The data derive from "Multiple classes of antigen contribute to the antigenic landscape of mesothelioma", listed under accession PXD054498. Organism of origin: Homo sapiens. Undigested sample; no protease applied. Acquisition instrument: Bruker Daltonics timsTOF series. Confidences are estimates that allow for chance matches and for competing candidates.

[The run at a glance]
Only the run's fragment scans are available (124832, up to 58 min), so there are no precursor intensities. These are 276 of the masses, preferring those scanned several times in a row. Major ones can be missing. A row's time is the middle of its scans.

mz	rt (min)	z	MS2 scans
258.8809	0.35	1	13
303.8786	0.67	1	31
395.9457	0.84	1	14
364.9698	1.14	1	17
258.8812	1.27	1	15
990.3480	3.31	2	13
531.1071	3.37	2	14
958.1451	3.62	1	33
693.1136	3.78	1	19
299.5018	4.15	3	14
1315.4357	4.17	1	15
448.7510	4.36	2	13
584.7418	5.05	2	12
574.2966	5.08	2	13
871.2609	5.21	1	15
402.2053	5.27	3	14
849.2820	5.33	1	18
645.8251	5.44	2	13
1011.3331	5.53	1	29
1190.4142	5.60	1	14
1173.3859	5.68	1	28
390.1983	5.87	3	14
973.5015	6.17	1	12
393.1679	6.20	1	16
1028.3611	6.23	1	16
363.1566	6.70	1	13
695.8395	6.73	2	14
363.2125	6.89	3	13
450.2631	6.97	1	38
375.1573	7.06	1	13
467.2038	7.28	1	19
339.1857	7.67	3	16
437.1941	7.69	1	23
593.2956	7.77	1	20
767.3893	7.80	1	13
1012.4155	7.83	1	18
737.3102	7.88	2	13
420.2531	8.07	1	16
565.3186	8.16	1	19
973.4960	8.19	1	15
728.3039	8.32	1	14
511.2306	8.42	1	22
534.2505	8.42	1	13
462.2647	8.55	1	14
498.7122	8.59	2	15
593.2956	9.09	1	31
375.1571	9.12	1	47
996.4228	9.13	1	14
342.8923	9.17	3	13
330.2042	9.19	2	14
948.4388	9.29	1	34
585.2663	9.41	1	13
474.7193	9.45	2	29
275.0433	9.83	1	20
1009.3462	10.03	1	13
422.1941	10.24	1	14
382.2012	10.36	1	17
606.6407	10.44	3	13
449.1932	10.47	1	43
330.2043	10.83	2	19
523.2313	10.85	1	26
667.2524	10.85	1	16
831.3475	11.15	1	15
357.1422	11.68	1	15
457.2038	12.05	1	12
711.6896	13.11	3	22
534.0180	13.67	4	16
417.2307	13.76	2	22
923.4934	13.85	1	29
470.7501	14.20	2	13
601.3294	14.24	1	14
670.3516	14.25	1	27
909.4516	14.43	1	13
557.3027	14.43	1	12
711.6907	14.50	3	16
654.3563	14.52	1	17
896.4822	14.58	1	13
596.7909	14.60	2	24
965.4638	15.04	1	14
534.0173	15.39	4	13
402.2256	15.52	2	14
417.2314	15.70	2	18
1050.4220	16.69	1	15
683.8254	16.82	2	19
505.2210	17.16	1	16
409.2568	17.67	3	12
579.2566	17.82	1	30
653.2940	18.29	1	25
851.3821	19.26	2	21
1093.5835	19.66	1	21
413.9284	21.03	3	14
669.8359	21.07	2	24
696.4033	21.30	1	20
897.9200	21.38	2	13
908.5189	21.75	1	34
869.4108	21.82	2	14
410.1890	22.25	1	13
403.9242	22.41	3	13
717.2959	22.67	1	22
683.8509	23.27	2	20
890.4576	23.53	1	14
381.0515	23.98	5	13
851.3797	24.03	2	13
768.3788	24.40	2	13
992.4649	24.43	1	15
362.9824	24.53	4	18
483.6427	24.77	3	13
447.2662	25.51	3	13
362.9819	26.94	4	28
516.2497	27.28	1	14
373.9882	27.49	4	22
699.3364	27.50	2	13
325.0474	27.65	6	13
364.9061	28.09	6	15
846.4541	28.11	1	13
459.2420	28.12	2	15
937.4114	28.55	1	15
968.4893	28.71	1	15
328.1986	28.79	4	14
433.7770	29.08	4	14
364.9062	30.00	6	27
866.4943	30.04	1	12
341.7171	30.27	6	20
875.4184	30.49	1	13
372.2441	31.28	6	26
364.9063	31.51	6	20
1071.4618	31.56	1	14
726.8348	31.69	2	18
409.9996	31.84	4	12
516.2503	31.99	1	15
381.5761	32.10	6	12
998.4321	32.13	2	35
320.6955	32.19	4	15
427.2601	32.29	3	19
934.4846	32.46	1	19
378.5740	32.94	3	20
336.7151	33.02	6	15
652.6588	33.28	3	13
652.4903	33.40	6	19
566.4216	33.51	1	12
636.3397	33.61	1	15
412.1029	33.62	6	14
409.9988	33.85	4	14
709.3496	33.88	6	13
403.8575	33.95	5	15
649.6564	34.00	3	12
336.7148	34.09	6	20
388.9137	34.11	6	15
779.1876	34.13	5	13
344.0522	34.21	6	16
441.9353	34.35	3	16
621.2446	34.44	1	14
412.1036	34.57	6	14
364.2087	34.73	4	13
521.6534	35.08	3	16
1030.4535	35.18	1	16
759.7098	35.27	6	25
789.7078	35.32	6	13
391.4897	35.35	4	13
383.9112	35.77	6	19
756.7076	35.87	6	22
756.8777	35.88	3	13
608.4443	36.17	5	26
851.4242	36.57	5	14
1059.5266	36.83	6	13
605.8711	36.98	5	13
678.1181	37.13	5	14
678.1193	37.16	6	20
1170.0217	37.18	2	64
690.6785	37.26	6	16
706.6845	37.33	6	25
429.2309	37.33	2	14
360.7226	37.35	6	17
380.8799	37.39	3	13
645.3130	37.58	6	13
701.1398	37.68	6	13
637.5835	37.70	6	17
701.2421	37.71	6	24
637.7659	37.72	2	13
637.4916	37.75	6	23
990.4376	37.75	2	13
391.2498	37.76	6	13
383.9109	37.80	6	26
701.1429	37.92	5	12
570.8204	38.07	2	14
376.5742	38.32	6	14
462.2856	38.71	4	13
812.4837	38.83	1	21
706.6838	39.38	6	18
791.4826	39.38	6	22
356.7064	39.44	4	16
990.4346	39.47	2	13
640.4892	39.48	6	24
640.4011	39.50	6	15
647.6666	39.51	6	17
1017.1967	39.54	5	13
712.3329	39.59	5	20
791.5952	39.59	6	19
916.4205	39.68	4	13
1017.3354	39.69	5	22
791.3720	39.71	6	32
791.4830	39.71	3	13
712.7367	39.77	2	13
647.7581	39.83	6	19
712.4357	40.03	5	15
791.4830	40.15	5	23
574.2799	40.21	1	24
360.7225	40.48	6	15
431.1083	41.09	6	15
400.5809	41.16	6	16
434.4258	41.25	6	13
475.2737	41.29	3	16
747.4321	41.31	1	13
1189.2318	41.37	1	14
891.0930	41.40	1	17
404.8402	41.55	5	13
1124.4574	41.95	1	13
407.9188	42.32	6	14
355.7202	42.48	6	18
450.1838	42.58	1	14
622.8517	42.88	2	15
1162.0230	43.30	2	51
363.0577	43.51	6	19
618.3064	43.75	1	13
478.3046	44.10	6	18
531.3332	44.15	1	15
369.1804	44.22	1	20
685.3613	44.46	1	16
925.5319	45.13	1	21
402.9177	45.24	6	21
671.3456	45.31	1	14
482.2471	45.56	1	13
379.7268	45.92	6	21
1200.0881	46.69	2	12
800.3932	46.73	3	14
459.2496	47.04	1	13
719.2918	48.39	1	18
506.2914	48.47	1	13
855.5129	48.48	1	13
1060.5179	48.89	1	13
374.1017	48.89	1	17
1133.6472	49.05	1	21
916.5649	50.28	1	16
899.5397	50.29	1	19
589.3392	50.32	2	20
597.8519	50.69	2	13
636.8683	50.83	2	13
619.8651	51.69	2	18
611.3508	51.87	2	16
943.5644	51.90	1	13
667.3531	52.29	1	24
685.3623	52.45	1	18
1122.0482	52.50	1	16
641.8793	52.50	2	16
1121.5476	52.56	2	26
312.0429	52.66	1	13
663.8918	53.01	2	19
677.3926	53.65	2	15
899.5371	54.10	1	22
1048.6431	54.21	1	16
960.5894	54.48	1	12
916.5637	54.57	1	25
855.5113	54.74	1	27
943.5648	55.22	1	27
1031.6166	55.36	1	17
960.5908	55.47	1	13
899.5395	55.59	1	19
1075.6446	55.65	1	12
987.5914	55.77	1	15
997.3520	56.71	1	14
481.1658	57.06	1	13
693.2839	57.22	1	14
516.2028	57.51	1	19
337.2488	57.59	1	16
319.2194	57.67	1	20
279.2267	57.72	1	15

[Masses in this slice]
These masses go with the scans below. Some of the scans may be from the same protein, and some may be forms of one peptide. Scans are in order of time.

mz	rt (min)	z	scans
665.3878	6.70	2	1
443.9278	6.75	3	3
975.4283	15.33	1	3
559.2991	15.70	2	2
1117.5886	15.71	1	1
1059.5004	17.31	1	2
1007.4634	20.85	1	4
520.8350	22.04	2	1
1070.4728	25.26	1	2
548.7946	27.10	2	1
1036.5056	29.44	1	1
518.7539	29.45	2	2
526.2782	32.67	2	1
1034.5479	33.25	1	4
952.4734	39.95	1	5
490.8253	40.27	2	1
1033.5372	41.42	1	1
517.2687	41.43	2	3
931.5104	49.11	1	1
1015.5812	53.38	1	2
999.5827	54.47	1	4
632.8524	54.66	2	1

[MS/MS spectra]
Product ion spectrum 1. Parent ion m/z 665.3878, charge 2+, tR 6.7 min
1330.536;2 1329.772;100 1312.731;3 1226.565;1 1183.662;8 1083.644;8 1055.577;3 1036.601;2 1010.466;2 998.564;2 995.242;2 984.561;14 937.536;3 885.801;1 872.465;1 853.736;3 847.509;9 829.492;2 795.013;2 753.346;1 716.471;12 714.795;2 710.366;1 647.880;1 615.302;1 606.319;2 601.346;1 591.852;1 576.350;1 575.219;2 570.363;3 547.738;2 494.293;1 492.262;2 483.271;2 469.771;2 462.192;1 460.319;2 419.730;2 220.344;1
Ion assignments:
- 460.319: y4
- 483.271: b4
- 591.852: y10 2+
- 716.471: y6
- 847.509: y7
- 984.561: y8
- 998.564: b8
- 1055.577: b9
- 1083.644: y9
- 1183.662: b10
- 1329.772: parent
Best match: FVVHMKQKGKK (0.99)
Source protein: Protein S100-A10 (S100A10, P60903)

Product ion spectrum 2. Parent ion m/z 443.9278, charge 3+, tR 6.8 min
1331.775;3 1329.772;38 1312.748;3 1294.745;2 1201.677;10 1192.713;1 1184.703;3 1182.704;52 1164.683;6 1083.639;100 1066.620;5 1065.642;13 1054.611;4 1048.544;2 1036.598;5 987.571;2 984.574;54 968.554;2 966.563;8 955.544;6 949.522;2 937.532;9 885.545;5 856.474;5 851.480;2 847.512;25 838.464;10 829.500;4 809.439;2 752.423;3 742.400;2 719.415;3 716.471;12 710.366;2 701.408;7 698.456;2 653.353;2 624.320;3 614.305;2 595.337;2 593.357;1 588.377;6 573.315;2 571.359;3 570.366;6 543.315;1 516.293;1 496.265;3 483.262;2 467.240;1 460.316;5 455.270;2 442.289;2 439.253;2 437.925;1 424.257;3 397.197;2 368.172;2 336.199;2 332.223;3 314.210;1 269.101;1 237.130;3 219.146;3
The same neutral mass as scan 1, at another charge and at about the same time. Shared peaks include scan 1's b4, y4, y6, y7, y8 and y9.
Ion assignments:
- 219.146: a2
- 237.130: internal-VH
- 269.101: internal-HM
- 314.210: y3-H2O
- 332.223: y3
- 336.199: internal-VVH
- 368.172: internal-VHM
- 397.197: internal-HMK
- 424.257: y7 2+
- 437.925: parent-H2O 3+
- 455.270: a4
- 460.316: y4
- 467.240: internal-VVHM
- 483.262: b4
- 496.265: internal-VHMK
- 516.293: internal-MKQK
- 571.359: y5-NH3
- 588.377: y5
- 614.305: b5
- 716.471: y6
- 742.400: b6
- 847.512: y7
- 984.574: y8
- 1066.620: y9-NH3
- 1083.639: y9
- 1182.704: y10
- 1329.772: parent
Best match: FVVHMKQKGKK (0.99)
Source protein: Protein S100-A10 (S100A10, P60903)

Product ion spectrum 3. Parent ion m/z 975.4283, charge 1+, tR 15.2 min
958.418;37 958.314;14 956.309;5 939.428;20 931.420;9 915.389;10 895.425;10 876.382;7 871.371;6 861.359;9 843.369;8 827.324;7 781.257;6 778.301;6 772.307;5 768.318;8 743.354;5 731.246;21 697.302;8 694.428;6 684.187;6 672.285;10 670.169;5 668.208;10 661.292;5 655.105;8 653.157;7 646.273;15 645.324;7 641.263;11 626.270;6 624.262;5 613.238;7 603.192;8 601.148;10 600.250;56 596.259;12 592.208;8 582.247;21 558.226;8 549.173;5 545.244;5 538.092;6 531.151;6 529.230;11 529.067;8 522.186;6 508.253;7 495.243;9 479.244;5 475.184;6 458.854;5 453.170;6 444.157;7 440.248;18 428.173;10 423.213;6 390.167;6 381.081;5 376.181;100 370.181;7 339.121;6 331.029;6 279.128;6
Ion assignments:
- 279.128: y2
- 376.181: y3
- 428.173: b4
- 529.230: b5
- 582.247: b6-H2O
- 600.250: b6
- 645.324: y6
- 697.302: b7
- 843.369: y8-H2O
- 861.359: y8
- 958.418: parent-NH3
Best match: NTDPTAPPY (0.99)
Source protein: Cadherin-3 (CDH3, P22223)

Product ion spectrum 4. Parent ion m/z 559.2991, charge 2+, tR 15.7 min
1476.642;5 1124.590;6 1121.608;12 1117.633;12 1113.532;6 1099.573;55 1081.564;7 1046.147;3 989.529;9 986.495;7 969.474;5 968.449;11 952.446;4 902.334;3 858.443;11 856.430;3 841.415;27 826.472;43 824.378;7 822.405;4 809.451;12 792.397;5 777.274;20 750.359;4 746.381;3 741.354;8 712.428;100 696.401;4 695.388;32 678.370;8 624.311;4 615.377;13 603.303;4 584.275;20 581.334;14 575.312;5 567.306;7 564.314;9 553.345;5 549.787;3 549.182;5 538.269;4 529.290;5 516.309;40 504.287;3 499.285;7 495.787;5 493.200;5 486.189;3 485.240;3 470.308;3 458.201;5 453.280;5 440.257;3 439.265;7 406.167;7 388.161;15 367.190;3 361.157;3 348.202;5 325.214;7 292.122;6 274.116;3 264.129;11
Ion assignments:
- 264.129: a2
- 274.116: b2-H2O
- 292.122: b2
- 348.202: y6-NH3 2+
- 388.161: b3-H2O
- 406.167: b3
- 439.265: internal-NPVK
- 453.280: internal-PVKQ
- 485.240: b8-NH3 2+
- 486.189: b4-NH3
- 499.285: y4-NH3
- 516.309: y4
- 581.334: internal-PVKQQ
- 584.275: b5-H2O
- 615.377: y5
- 712.428: y6
- 809.451: y7-NH3
- 826.472: y7
- 841.415: b7-NH3
- 858.443: b7
- 969.474: b8-NH3
- 986.495: b8
- 989.529: y8
Best match: QYNPVKQQL (0.99)
Source protein: Bifunctional coenzyme A synthase (COASY, Q13057)

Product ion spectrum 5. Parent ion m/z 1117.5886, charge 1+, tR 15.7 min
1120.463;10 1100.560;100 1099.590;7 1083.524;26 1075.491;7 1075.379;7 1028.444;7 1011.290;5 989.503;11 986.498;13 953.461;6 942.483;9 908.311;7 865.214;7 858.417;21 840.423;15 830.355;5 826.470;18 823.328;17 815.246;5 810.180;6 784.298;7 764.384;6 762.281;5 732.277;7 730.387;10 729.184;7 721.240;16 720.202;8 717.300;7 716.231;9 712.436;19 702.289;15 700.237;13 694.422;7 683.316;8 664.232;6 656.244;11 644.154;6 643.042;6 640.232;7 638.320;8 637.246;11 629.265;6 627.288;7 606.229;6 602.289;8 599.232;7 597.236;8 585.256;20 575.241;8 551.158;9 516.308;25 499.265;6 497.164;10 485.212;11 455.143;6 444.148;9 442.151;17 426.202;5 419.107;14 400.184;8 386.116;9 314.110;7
The same neutral mass as scan 4, at another charge and at about the same time. The peaks in common include that scan's b8, y4, y6 and y7.
Ion assignments:
- 485.212: b4-H2O
- 516.308: y4
- 585.256: b5-NH3
- 602.289: b5
- 712.436: y6
- 730.387: b6
- 826.470: y7
- 840.423: b7-H2O
- 858.417: b7
- 986.498: b8
- 989.503: y8
- 1099.590: parent-H2O
- 1100.560: parent-NH3
Best match: QYNPVKQQL (0.99)
Source protein: Bifunctional coenzyme A synthase (COASY, Q13057)

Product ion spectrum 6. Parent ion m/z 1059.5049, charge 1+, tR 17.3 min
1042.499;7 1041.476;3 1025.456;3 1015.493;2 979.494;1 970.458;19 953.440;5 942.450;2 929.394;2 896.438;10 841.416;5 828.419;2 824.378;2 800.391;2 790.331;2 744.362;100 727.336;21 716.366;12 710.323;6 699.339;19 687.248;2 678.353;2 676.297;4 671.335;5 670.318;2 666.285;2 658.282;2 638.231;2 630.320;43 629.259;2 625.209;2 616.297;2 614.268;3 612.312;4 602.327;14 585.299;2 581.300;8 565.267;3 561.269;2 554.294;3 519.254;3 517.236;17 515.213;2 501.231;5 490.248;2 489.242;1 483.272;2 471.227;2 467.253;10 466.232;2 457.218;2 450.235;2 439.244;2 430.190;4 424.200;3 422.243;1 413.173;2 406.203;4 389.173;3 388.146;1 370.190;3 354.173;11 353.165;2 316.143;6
Ion assignments:
- 316.143: y3
- 354.173: internal-PQQ
- 389.173: b3
- 430.190: y4
- 467.253: internal-PQQL
- 489.242: a4
- 517.236: b4
- 581.300: internal-PQQLN
- 602.327: a5
- 612.312: b5-H2O
- 630.320: b5
- 671.335: y6
- 678.353: internal-PQQLNP
- 716.366: a6
- 727.336: b6-NH3
- 744.362: b6
- 824.378: b7-NH3
- 841.416: b7
- 896.438: y8
- 942.450: a8
- 953.440: b8-NH3
- 970.458: b8
- 1041.476: parent-H2O
Best match: YPQQLNPEA (0.99)
Source protein: Transcription factor Maf (MAF, O75444)

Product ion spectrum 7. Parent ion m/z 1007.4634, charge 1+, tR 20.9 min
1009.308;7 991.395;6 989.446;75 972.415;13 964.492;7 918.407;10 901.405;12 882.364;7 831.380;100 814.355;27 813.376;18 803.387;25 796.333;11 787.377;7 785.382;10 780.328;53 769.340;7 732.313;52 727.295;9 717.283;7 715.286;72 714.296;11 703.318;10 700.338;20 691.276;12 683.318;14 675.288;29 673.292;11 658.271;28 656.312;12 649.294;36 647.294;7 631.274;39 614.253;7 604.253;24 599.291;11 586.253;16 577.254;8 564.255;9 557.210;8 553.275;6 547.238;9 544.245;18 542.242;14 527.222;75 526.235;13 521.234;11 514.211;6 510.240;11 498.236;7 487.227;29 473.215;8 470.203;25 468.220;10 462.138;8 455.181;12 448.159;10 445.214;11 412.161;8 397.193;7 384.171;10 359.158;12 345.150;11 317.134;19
Ion assignments:
- 345.150: internal-GMGV
- 448.159: internal-MQGM
- 487.227: b4
- 521.234: y6
- 526.235: b5-H2O
- 527.222: b5-NH3
- 544.245: b5
- 631.274: y7-H2O
- 647.294: a6
- 649.294: y7
- 658.271: b6-NH3
- 675.288: b6
- 714.296: b7-H2O
- 715.286: b7-NH3
- 732.313: b7
- 780.328: y8
- 803.387: a8
- 813.376: b8-H2O
- 814.355: b8-NH3
- 831.380: b8
- 918.407: b9
- 989.446: parent-H2O
Best match: QVMQGMGVSA (0.99)
Source protein: Heterogeneous nuclear ribonucleoprotein F (HNRNPF, P52597)

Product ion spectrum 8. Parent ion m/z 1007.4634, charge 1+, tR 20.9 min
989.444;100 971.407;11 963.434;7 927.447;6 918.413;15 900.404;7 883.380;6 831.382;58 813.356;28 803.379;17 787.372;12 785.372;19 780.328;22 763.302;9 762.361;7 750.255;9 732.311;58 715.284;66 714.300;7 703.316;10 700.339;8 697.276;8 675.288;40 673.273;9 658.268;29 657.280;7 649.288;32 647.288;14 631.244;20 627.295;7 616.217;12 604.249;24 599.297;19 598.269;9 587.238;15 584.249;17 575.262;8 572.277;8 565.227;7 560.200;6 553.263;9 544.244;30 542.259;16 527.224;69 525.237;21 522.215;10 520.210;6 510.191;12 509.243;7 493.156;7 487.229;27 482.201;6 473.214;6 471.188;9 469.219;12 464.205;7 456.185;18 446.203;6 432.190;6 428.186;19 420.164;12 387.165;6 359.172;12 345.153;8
The same precursor as scan 7 and at about the same time. Shared peaks include scan 7's b4, b5, b6, b7, b8, b9, y7 and y8.
Ion assignments:
- 345.153: internal-GMGV
- 359.172: b3
- 446.203: y5-H2O
- 464.205: y5
- 487.229: b4
- 527.224: b5-NH3
- 544.244: b5
- 647.288: a6
- 649.288: y7
- 657.280: b6-H2O
- 658.268: b6-NH3
- 675.288: b6
- 714.300: b7-H2O
- 715.284: b7-NH3
- 732.311: b7
- 763.302: y8-NH3
- 780.328: y8
- 803.379: a8
- 813.356: b8-H2O
- 831.382: b8
- 900.404: b9-H2O
- 918.413: b9
- 989.444: parent-H2O
Best match: QVMQGMGVSA (0.99)
Source protein: Heterogeneous nuclear ribonucleoprotein F (HNRNPF, P52597)

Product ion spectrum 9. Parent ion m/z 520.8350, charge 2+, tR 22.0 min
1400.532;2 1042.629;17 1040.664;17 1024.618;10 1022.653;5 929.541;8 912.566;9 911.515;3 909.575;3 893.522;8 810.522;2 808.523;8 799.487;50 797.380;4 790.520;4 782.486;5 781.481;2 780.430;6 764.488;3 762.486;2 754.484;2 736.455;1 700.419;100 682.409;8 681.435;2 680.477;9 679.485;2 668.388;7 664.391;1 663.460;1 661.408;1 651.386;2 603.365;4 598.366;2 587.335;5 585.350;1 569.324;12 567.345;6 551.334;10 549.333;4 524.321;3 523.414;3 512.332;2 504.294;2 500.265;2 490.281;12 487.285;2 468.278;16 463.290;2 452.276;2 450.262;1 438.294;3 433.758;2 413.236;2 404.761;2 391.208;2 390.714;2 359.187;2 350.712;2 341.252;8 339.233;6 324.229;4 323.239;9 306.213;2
Ion assignments:
- 323.239: b3-H2O
- 324.229: b3-NH3
- 339.233: internal-PLK
- 341.252: b3
- 350.712: y6 2+
- 359.187: internal-KET
- 404.761: b7 2+
- 468.278: internal-PLKE
- 490.281: y4
- 569.324: internal-PLKET
- 585.350: y5-H2O
- 603.365: y5
- 679.485: b6
- 682.409: y6-H2O
- 700.419: y6
- 781.481: y7-H2O
- 790.520: b7-H2O
- 799.487: y7
- 808.523: b7
- 909.575: b8
- 912.566: y8
- 1040.664: parent
Best match: KLVPLKETI (0.99)
Source protein: ATP synthase F(1) complex subunit beta, mitochondrial (ATP5F1B, P06576)

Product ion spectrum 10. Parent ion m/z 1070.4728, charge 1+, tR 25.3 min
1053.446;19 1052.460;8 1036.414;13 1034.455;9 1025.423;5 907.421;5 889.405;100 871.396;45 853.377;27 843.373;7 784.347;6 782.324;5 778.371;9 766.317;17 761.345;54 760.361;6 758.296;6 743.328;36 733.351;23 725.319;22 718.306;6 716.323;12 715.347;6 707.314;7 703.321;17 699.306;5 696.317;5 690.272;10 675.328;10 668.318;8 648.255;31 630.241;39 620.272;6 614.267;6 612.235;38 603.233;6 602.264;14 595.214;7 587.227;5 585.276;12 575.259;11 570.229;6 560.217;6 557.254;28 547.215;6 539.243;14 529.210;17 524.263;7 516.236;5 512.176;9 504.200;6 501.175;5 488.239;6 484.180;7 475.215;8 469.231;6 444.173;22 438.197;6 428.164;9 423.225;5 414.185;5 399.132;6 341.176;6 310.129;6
Ion assignments:
- 310.129: y2
- 423.225: y3
- 524.263: y4
- 529.210: b5-H2O
- 547.215: b5
- 620.272: a6
- 630.241: b6-H2O
- 648.255: b6
- 668.318: y6
- 733.351: a7
- 743.328: b7-H2O
- 761.345: b7
- 766.317: y7-NH3
- 871.396: b8-H2O
- 889.405: b8
- 1052.460: parent-H2O
- 1053.446: parent-NH3
Best match: WTDGSTLQY (0.99)
Source protein: Versican core protein (VCAN, P13611)

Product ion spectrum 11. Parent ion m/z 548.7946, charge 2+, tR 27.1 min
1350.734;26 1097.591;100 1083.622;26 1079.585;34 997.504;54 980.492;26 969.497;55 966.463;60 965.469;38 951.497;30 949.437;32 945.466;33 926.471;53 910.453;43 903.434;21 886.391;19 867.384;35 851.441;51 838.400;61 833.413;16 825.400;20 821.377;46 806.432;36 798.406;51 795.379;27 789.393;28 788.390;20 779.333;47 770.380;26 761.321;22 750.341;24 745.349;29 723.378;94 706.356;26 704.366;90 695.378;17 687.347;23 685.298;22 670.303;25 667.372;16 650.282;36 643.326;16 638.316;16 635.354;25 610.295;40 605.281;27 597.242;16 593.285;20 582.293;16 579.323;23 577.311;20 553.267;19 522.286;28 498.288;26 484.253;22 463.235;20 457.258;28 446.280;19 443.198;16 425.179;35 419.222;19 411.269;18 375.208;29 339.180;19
Ion assignments:
- 425.179: internal-NYF
- 553.267: internal-KNYF
- 670.303: y5
- 687.347: b6-NH3
- 704.366: b6
- 798.406: y6
- 833.413: b7-H2O
- 851.441: b7
- 926.471: y7
- 965.469: b8
- 980.492: y8-NH3
- 997.504: y8
Best match: VAQKNYFNI (0.98)
Source protein: F-box only protein 25 (FBXO25, Q8TCJ0)
Likely interfering peptide: KYGNFIDKL/2 at m/z 549.29, with b5 610.295, b6 723.378, y7 806.432, b7 838.400, y8 969.497

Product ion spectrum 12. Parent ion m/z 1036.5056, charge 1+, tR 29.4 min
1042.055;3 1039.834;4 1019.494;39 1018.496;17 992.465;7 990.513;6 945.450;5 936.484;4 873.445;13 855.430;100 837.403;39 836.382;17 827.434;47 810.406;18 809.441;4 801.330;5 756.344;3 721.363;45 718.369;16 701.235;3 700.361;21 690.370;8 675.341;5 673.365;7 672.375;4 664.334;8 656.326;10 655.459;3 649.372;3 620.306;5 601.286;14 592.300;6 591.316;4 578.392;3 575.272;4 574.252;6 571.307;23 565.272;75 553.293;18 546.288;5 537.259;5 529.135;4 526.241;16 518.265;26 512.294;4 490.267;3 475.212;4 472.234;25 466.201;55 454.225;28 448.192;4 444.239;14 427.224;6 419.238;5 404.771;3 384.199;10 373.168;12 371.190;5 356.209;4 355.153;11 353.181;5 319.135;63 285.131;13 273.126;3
Ion assignments:
- 285.131: internal-FH
- 319.135: y2
- 355.153: b4-H2O
- 371.190: internal-VDGV
- 373.168: b4
- 384.199: internal-VFH
- 444.239: a5
- 448.192: y3-H2O
- 454.225: b5-H2O
- 466.201: y3
- 472.234: b5
- 553.293: b6-H2O
- 565.272: y4
- 571.307: b6
- 664.334: y5
- 690.370: a7
- 700.361: b7-H2O
- 718.369: b7
- 721.363: y6
- 827.434: a8
- 836.382: y7
- 837.403: b8-H2O
- 855.430: b8
- 1018.496: parent-H2O
- 1019.494: parent-NH3
Best match: TVDGVVFHY (0.99)
Source protein: Versican core protein (VCAN, P13611)

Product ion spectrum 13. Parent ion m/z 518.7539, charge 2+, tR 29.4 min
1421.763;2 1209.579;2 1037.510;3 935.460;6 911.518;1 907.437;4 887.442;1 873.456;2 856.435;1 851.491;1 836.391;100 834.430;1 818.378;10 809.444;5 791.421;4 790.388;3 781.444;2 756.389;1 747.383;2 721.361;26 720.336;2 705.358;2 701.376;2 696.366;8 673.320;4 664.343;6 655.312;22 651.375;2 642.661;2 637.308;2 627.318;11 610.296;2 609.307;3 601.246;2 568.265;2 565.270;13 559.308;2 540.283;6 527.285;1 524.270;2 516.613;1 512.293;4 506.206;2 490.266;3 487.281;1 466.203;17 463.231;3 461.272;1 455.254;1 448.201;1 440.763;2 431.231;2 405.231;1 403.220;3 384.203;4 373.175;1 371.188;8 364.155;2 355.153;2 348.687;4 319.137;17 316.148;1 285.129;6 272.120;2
Same neutral mass as scan 12, at another charge and at about the same time. Shared peaks include that scan's b4, y2, y3, y4, y5, y6 and y7.
Ion assignments:
- 272.120: internal-VDG
- 285.129: internal-FH
- 316.148: b3
- 319.137: y2
- 355.153: b4-H2O
- 371.188: internal-VDGV
- 373.175: b4
- 384.203: internal-VFH
- 448.201: y3-H2O
- 466.203: y3
- 565.270: y4
- 664.343: y5
- 721.361: y6
- 818.378: y7-H2O
- 836.391: y7
- 935.460: y8
Best match: TVDGVVFHY (0.99)
Source protein: Versican core protein (VCAN, P13611)

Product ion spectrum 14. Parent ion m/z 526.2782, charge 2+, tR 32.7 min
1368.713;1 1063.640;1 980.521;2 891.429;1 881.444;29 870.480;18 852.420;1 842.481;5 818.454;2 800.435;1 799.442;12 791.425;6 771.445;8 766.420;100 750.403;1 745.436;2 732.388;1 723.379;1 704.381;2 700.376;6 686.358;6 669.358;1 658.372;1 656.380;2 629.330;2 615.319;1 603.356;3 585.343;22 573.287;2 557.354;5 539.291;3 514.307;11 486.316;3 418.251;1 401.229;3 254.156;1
Ion assignments:
- 254.156: internal-PR
- 401.229: internal-PRF
- 514.307: internal-PRFL
- 539.291: b5
- 585.343: internal-PRFLA
- 658.372: a6
- 686.358: b6
- 766.420: y6
- 771.445: a7
- 799.442: b7
- 800.435: b7 iso1
- 842.481: a8
- 870.480: b8
- 881.444: y7
- 980.521: y8
Best match: AVDPRFLAY (0.99)
Source protein: Chromodomain-helicase-DNA-binding protein 8 (CHD8, Q9HCK8)

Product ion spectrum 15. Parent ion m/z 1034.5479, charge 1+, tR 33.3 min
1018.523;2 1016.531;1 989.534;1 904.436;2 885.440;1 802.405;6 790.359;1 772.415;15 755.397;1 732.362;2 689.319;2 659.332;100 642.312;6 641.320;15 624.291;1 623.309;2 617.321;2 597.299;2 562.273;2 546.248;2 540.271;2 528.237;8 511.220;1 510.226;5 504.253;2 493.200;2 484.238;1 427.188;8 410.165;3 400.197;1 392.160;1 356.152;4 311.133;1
Ion assignments:
- 356.152: internal-PGSN
- 427.188: internal-PGSNA
- 528.237: internal-PGSNAT
- 617.321: b6
- 641.320: y7-H2O
- 659.332: y7
- 772.415: y8
- 802.405: b8
- 885.440: b9-H2O
- 1016.531: parent-H2O
Best match: VYIPGSNATL (0.99)
Source protein: Protocadherin gamma-A1 (PCDHGA1, Q9Y5H4) (or a close relative)

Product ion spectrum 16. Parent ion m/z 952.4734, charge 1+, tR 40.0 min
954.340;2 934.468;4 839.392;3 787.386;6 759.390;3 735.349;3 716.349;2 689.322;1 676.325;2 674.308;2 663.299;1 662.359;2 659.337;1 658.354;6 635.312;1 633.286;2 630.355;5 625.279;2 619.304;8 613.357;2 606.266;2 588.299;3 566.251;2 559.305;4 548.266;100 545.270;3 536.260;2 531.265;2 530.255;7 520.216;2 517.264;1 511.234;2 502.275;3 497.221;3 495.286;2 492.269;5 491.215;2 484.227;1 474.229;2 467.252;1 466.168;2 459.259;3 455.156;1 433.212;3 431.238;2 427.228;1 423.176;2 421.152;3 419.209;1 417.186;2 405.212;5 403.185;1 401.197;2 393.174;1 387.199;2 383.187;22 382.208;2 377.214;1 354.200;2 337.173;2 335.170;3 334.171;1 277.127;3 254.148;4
Ion assignments:
- 254.148: internal-PGV
- 334.171: b3
- 377.214: a4
- 383.187: internal-PGVE
- 387.199: b4-H2O
- 405.212: b4
- 433.212: y4-H2O
- 502.275: b5
- 530.255: y5-H2O
- 531.265: y5-H2O iso1
- 548.266: y5
- 619.304: y6
- 630.355: a7
- 658.354: b7
- 676.325: y7
- 759.390: a8
- 787.386: b8
- 839.392: y8
- 934.468: parent-H2O
Best match: IYGAPGVEF (0.50); else LYGAPGVEF (0.50)
Source protein: Lethal(2) giant larvae protein homolog 1 (LLGL1, Q15334) (or a close relative)

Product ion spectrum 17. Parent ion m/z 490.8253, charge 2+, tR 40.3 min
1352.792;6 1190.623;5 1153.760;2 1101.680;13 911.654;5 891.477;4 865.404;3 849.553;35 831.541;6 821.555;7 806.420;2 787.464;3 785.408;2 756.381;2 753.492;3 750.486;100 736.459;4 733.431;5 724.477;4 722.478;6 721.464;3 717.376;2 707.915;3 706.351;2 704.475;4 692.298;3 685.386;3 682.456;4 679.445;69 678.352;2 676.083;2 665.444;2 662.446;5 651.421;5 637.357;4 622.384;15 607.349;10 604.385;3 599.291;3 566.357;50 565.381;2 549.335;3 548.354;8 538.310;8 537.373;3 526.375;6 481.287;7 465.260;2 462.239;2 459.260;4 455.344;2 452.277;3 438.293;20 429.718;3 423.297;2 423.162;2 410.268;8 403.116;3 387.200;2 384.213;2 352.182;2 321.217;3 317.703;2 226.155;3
Ion assignments:
- 226.155: b2
- 321.217: b3-H2O
- 438.293: b4
- 548.354: b5-H2O
- 549.335: b5-NH3
- 566.357: b5
- 622.384: internal-PIVQIA
- 679.445: b6
- 722.478: a7
- 750.486: b7
- 821.555: a8
- 831.541: b8-H2O
- 849.553: b8
Best match: KPIVQIAVI (0.99)
Source protein: Nuclear pore complex protein Nup155 (NUP155, O75694)

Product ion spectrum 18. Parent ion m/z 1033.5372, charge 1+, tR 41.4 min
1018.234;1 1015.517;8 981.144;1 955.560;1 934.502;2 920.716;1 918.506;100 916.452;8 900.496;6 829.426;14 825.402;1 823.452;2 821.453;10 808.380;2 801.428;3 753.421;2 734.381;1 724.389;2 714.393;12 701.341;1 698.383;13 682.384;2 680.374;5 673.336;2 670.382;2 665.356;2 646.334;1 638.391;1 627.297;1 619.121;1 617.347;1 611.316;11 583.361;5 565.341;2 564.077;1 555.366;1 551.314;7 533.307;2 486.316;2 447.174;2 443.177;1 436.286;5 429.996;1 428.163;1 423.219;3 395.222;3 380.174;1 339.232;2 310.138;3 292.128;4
Ion assignments:
- 310.138: b3
- 339.232: internal-PLK
- 395.222: a4
- 423.219: b4
- 436.286: internal-PPLK
- 533.307: b5-H2O
- 551.314: b5
- 583.361: internal-PPLKF
- 611.316: y5
- 617.347: internal-PLKFM
- 670.382: a6
- 680.374: b6-H2O
- 698.383: b6
- 714.393: internal-PPLKFM
- 801.428: a7
- 821.453: y7
- 829.426: b7
- 900.496: y8-H2O
- 916.452: b8
- 918.506: y8
- 1015.517: parent-H2O
Best match: DPPLKFMSV (0.99)
Source protein: Heterogeneous nuclear ribonucleoprotein F (HNRNPF, P52597)

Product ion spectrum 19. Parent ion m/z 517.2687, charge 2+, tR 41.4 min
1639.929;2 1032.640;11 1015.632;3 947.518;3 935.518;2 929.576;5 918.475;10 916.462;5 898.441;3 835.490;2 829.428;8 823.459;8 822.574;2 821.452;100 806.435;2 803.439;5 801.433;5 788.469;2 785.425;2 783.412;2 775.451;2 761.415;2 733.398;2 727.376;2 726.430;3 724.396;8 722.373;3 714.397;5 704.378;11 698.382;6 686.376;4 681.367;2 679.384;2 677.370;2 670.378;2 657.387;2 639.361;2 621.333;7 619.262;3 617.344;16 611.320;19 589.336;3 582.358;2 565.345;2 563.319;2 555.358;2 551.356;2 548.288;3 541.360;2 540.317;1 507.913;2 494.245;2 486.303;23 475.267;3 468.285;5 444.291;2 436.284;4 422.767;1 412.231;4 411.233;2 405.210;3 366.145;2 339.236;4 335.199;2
The same neutral mass as scan 18, in a different charge state and at about the same time. The peaks in common include that scan's b6, b7, b8, y5 and y7.
Ion assignments:
- 339.236: internal-PLK
- 366.145: internal-FMS
- 405.210: b4-H2O
- 411.233: y7 2+
- 436.284: internal-PPLK
- 486.303: internal-PLKF
- 494.245: internal-KFMS
- 611.320: y5
- 617.344: internal-PLKFM
- 681.367: b6-NH3
- 698.382: b6
- 704.378: internal-PLKFMS
- 714.397: internal-PPLKFM
- 724.396: y6
- 801.433: a7
- 803.439: y7-H2O
- 821.452: y7
- 829.428: b7
- 898.441: b8-H2O
- 916.462: b8
Best match: DPPLKFMSV (0.99)
Source protein: Heterogeneous nuclear ribonucleoprotein F (HNRNPF, P52597)

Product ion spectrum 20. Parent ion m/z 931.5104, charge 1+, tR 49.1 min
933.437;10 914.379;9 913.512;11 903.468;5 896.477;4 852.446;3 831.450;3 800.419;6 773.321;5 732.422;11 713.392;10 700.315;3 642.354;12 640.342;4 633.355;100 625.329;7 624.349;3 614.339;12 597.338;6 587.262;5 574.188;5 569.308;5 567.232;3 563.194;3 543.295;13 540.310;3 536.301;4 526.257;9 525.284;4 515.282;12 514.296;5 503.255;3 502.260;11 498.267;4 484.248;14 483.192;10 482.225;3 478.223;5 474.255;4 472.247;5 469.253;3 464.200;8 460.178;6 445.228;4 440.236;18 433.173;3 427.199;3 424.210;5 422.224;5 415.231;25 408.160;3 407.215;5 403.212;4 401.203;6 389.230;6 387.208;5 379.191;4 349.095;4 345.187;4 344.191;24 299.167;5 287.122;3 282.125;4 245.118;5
Ion assignments:
- 299.167: b3
- 344.191: internal-VPF
- 379.191: b4-NH3
- 389.230: y4
- 415.231: internal-AVPF
- 502.260: internal-PFVAS
- 503.255: internal-PFVAS iso1
- 525.284: b5-H2O
- 526.257: b5-NH3
- 536.301: y5
- 543.295: b5
- 624.349: b6-H2O
- 625.329: b6-NH3
- 633.355: y6
- 642.354: b6
- 713.392: b7
- 732.422: y7
- 800.419: b8
- 913.512: parent-H2O
Best match: QAVPFVASL (0.99)
Source protein: Baculoviral IAP repeat-containing protein 1 (NAIP, Q13075)

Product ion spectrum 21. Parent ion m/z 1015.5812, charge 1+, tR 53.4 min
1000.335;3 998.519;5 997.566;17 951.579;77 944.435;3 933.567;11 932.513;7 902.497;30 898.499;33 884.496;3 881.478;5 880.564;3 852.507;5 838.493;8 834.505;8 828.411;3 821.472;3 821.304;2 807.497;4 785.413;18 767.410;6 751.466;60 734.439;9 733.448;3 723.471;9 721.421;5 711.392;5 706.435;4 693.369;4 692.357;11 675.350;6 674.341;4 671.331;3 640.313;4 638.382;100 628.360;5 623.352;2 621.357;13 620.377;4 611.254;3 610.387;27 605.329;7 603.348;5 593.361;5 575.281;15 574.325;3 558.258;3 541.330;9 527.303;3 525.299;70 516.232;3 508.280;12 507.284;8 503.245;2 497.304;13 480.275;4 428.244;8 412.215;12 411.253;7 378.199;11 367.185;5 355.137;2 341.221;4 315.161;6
Ion assignments:
- 315.161: internal-ISN
- 341.221: internal-NIL
- 378.199: y3
- 411.253: b4
- 412.215: internal-PISN
- 428.244: internal-ISNI
- 497.304: a5
- 507.284: b5-H2O
- 525.299: b5
- 541.330: y5-CH4SO
- 605.329: y5
- 610.387: a6
- 620.377: b6-H2O
- 621.357: b6-NH3
- 628.360: y6-CH4SO
- 638.382: b6
- 674.341: y6-H2O
- 692.357: y6
- 693.369: y6 iso1
- 723.471: a7
- 733.448: b7-H2O
- 734.439: b7-NH3
- 751.466: b7
- 834.505: b8-CH4SO
- 838.493: y8-CH4SO
- 881.478: b8-NH3
- 898.499: b8
- 902.497: y8
- 951.579: parent-CH4SO
- 997.566: parent-H2O
Best match: IPISNILM[Oxidation]V (0.99)
Source protein: Interferon-induced protein 44-like (IFI44L, Q53G44)

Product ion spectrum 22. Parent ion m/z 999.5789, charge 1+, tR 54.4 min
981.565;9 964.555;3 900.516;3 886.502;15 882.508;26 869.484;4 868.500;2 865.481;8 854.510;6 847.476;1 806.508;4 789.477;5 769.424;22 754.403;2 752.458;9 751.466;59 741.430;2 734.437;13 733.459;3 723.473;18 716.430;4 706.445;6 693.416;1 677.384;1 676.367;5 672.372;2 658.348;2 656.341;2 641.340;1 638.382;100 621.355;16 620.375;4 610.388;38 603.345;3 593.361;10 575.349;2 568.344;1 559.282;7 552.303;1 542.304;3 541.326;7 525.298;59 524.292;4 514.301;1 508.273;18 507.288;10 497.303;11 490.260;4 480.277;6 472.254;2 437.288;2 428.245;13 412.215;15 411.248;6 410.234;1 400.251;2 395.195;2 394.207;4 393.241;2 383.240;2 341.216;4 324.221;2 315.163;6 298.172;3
Compared with scan 21, the neutral mass is about 16.00 Da lighter. The peaks in common include scan 21's b5, b6 and b7. Moved by the same mass: scan 21's b8 to 882.508, y6 to 676.367, y8 to 886.502.
Ion assignments:
- 298.172: internal-PIS
- 315.163: internal-ISN
- 324.221: b3
- 341.216: internal-NIL
- 393.241: b4-H2O
- 412.215: internal-PISN
- 428.245: internal-ISNI
- 472.254: internal-NILM
- 497.303: a5
- 507.288: b5-H2O
- 508.273: b5-NH3
- 525.298: b5
- 610.388: a6
- 620.375: b6-H2O
- 621.355: b6-NH3
- 638.382: b6
- 658.348: y6-H2O
- 676.367: y6
- 723.473: a7
- 733.459: b7-H2O
- 734.437: b7-NH3
- 751.466: b7
- 752.458: b7 iso1
- 854.510: a8
- 865.481: b8-NH3
- 868.500: y8-H2O
- 869.484: y8-NH3
- 882.508: b8
- 886.502: y8
- 981.565: parent-H2O
Best match: IPISNILMV (0.99)
Source protein: Interferon-induced protein 44-like (IFI44L, Q53G44)

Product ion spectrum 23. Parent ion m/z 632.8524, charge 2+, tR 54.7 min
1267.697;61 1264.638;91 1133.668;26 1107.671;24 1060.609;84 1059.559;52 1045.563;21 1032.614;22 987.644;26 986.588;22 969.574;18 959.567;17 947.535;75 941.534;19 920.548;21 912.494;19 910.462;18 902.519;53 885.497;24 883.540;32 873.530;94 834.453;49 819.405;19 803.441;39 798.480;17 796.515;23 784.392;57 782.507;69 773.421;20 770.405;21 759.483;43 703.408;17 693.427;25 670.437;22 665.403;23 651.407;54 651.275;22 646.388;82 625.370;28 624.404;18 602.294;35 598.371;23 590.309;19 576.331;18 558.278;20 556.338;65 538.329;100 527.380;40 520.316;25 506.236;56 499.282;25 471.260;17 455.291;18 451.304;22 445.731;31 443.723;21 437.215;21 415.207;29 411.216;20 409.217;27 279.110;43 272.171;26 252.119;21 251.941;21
Ion assignments:
- 279.110: b2
- 409.217: b7-NH3 2+
- 506.236: b4
- 602.294: b5-NH3
- 646.388: y5
- 759.483: y6
- 834.453: b7
- 873.530: y7
- 947.535: b8
- 969.574: y8-NH3
- 986.588: y8
- 1032.614: a9
- 1060.609: b9
- 1133.668: y9
Best match: MFINIKSILW (0.99)
Source protein: Versican core protein (VCAN, P13611)

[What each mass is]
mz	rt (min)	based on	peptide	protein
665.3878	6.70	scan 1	FVVHMKQKGKK	S100A10
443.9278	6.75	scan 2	FVVHMKQKGKK	S100A10
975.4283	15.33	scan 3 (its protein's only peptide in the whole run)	NTDPTAPPY	CDH3 (rests on one peptide)
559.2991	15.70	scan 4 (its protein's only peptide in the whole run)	QYNPVKQQL	COASY (rests on one peptide)
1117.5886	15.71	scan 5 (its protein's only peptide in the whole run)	QYNPVKQQL	COASY (rests on one peptide)
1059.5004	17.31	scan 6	YPQQLNPEA	MAF
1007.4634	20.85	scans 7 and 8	QVMQGMGVSA	HNRNPF
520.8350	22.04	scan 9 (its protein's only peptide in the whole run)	KLVPLKETI	ATP5F1B (rests on one peptide)
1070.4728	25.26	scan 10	WTDGSTLQY	VCAN
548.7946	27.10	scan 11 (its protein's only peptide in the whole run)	VAQKNYFNI	FBXO25 (rests on one peptide)
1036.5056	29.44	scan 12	TVDGVVFHY	VCAN
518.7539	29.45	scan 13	TVDGVVFHY	VCAN
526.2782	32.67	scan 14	AVDPRFLAY	CHD8
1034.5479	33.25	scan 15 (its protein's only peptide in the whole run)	VYIPGSNATL	PCDHGA1 (or a close relative) (rests on one peptide)
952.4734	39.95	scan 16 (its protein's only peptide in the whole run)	IYGAPGVEF (I or L uncertain)	LLGL1 (or a close relative) (rests on one peptide)
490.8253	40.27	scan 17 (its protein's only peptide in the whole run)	KPIVQIAVI	NUP155 (rests on one peptide)
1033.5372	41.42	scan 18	DPPLKFMSV	HNRNPF
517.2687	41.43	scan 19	DPPLKFMSV	HNRNPF
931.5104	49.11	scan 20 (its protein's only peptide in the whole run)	QAVPFVASL	NAIP (rests on one peptide)
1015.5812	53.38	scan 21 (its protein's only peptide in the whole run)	IPISNILM[Oxidation]V	IFI44L (rests on one peptide)
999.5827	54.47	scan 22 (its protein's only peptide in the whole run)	IPISNILMV	IFI44L (rests on one peptide)
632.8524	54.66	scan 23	MFINIKSILW	VCAN

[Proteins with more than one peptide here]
- Scans 7, 8, 18 and 19: 2 peptides of Heterogeneous nuclear ribonucleoprotein F (HNRNPF, P52597). These scans cover residues 196-204 and 375-384 of its 415 residues.
- Scans 10, 12, 13 and 23: 3 peptides of Versican core protein (VCAN, P13611). These scans cover residues 1-10, 146-154 and 3239-3247 of its 3396 residues.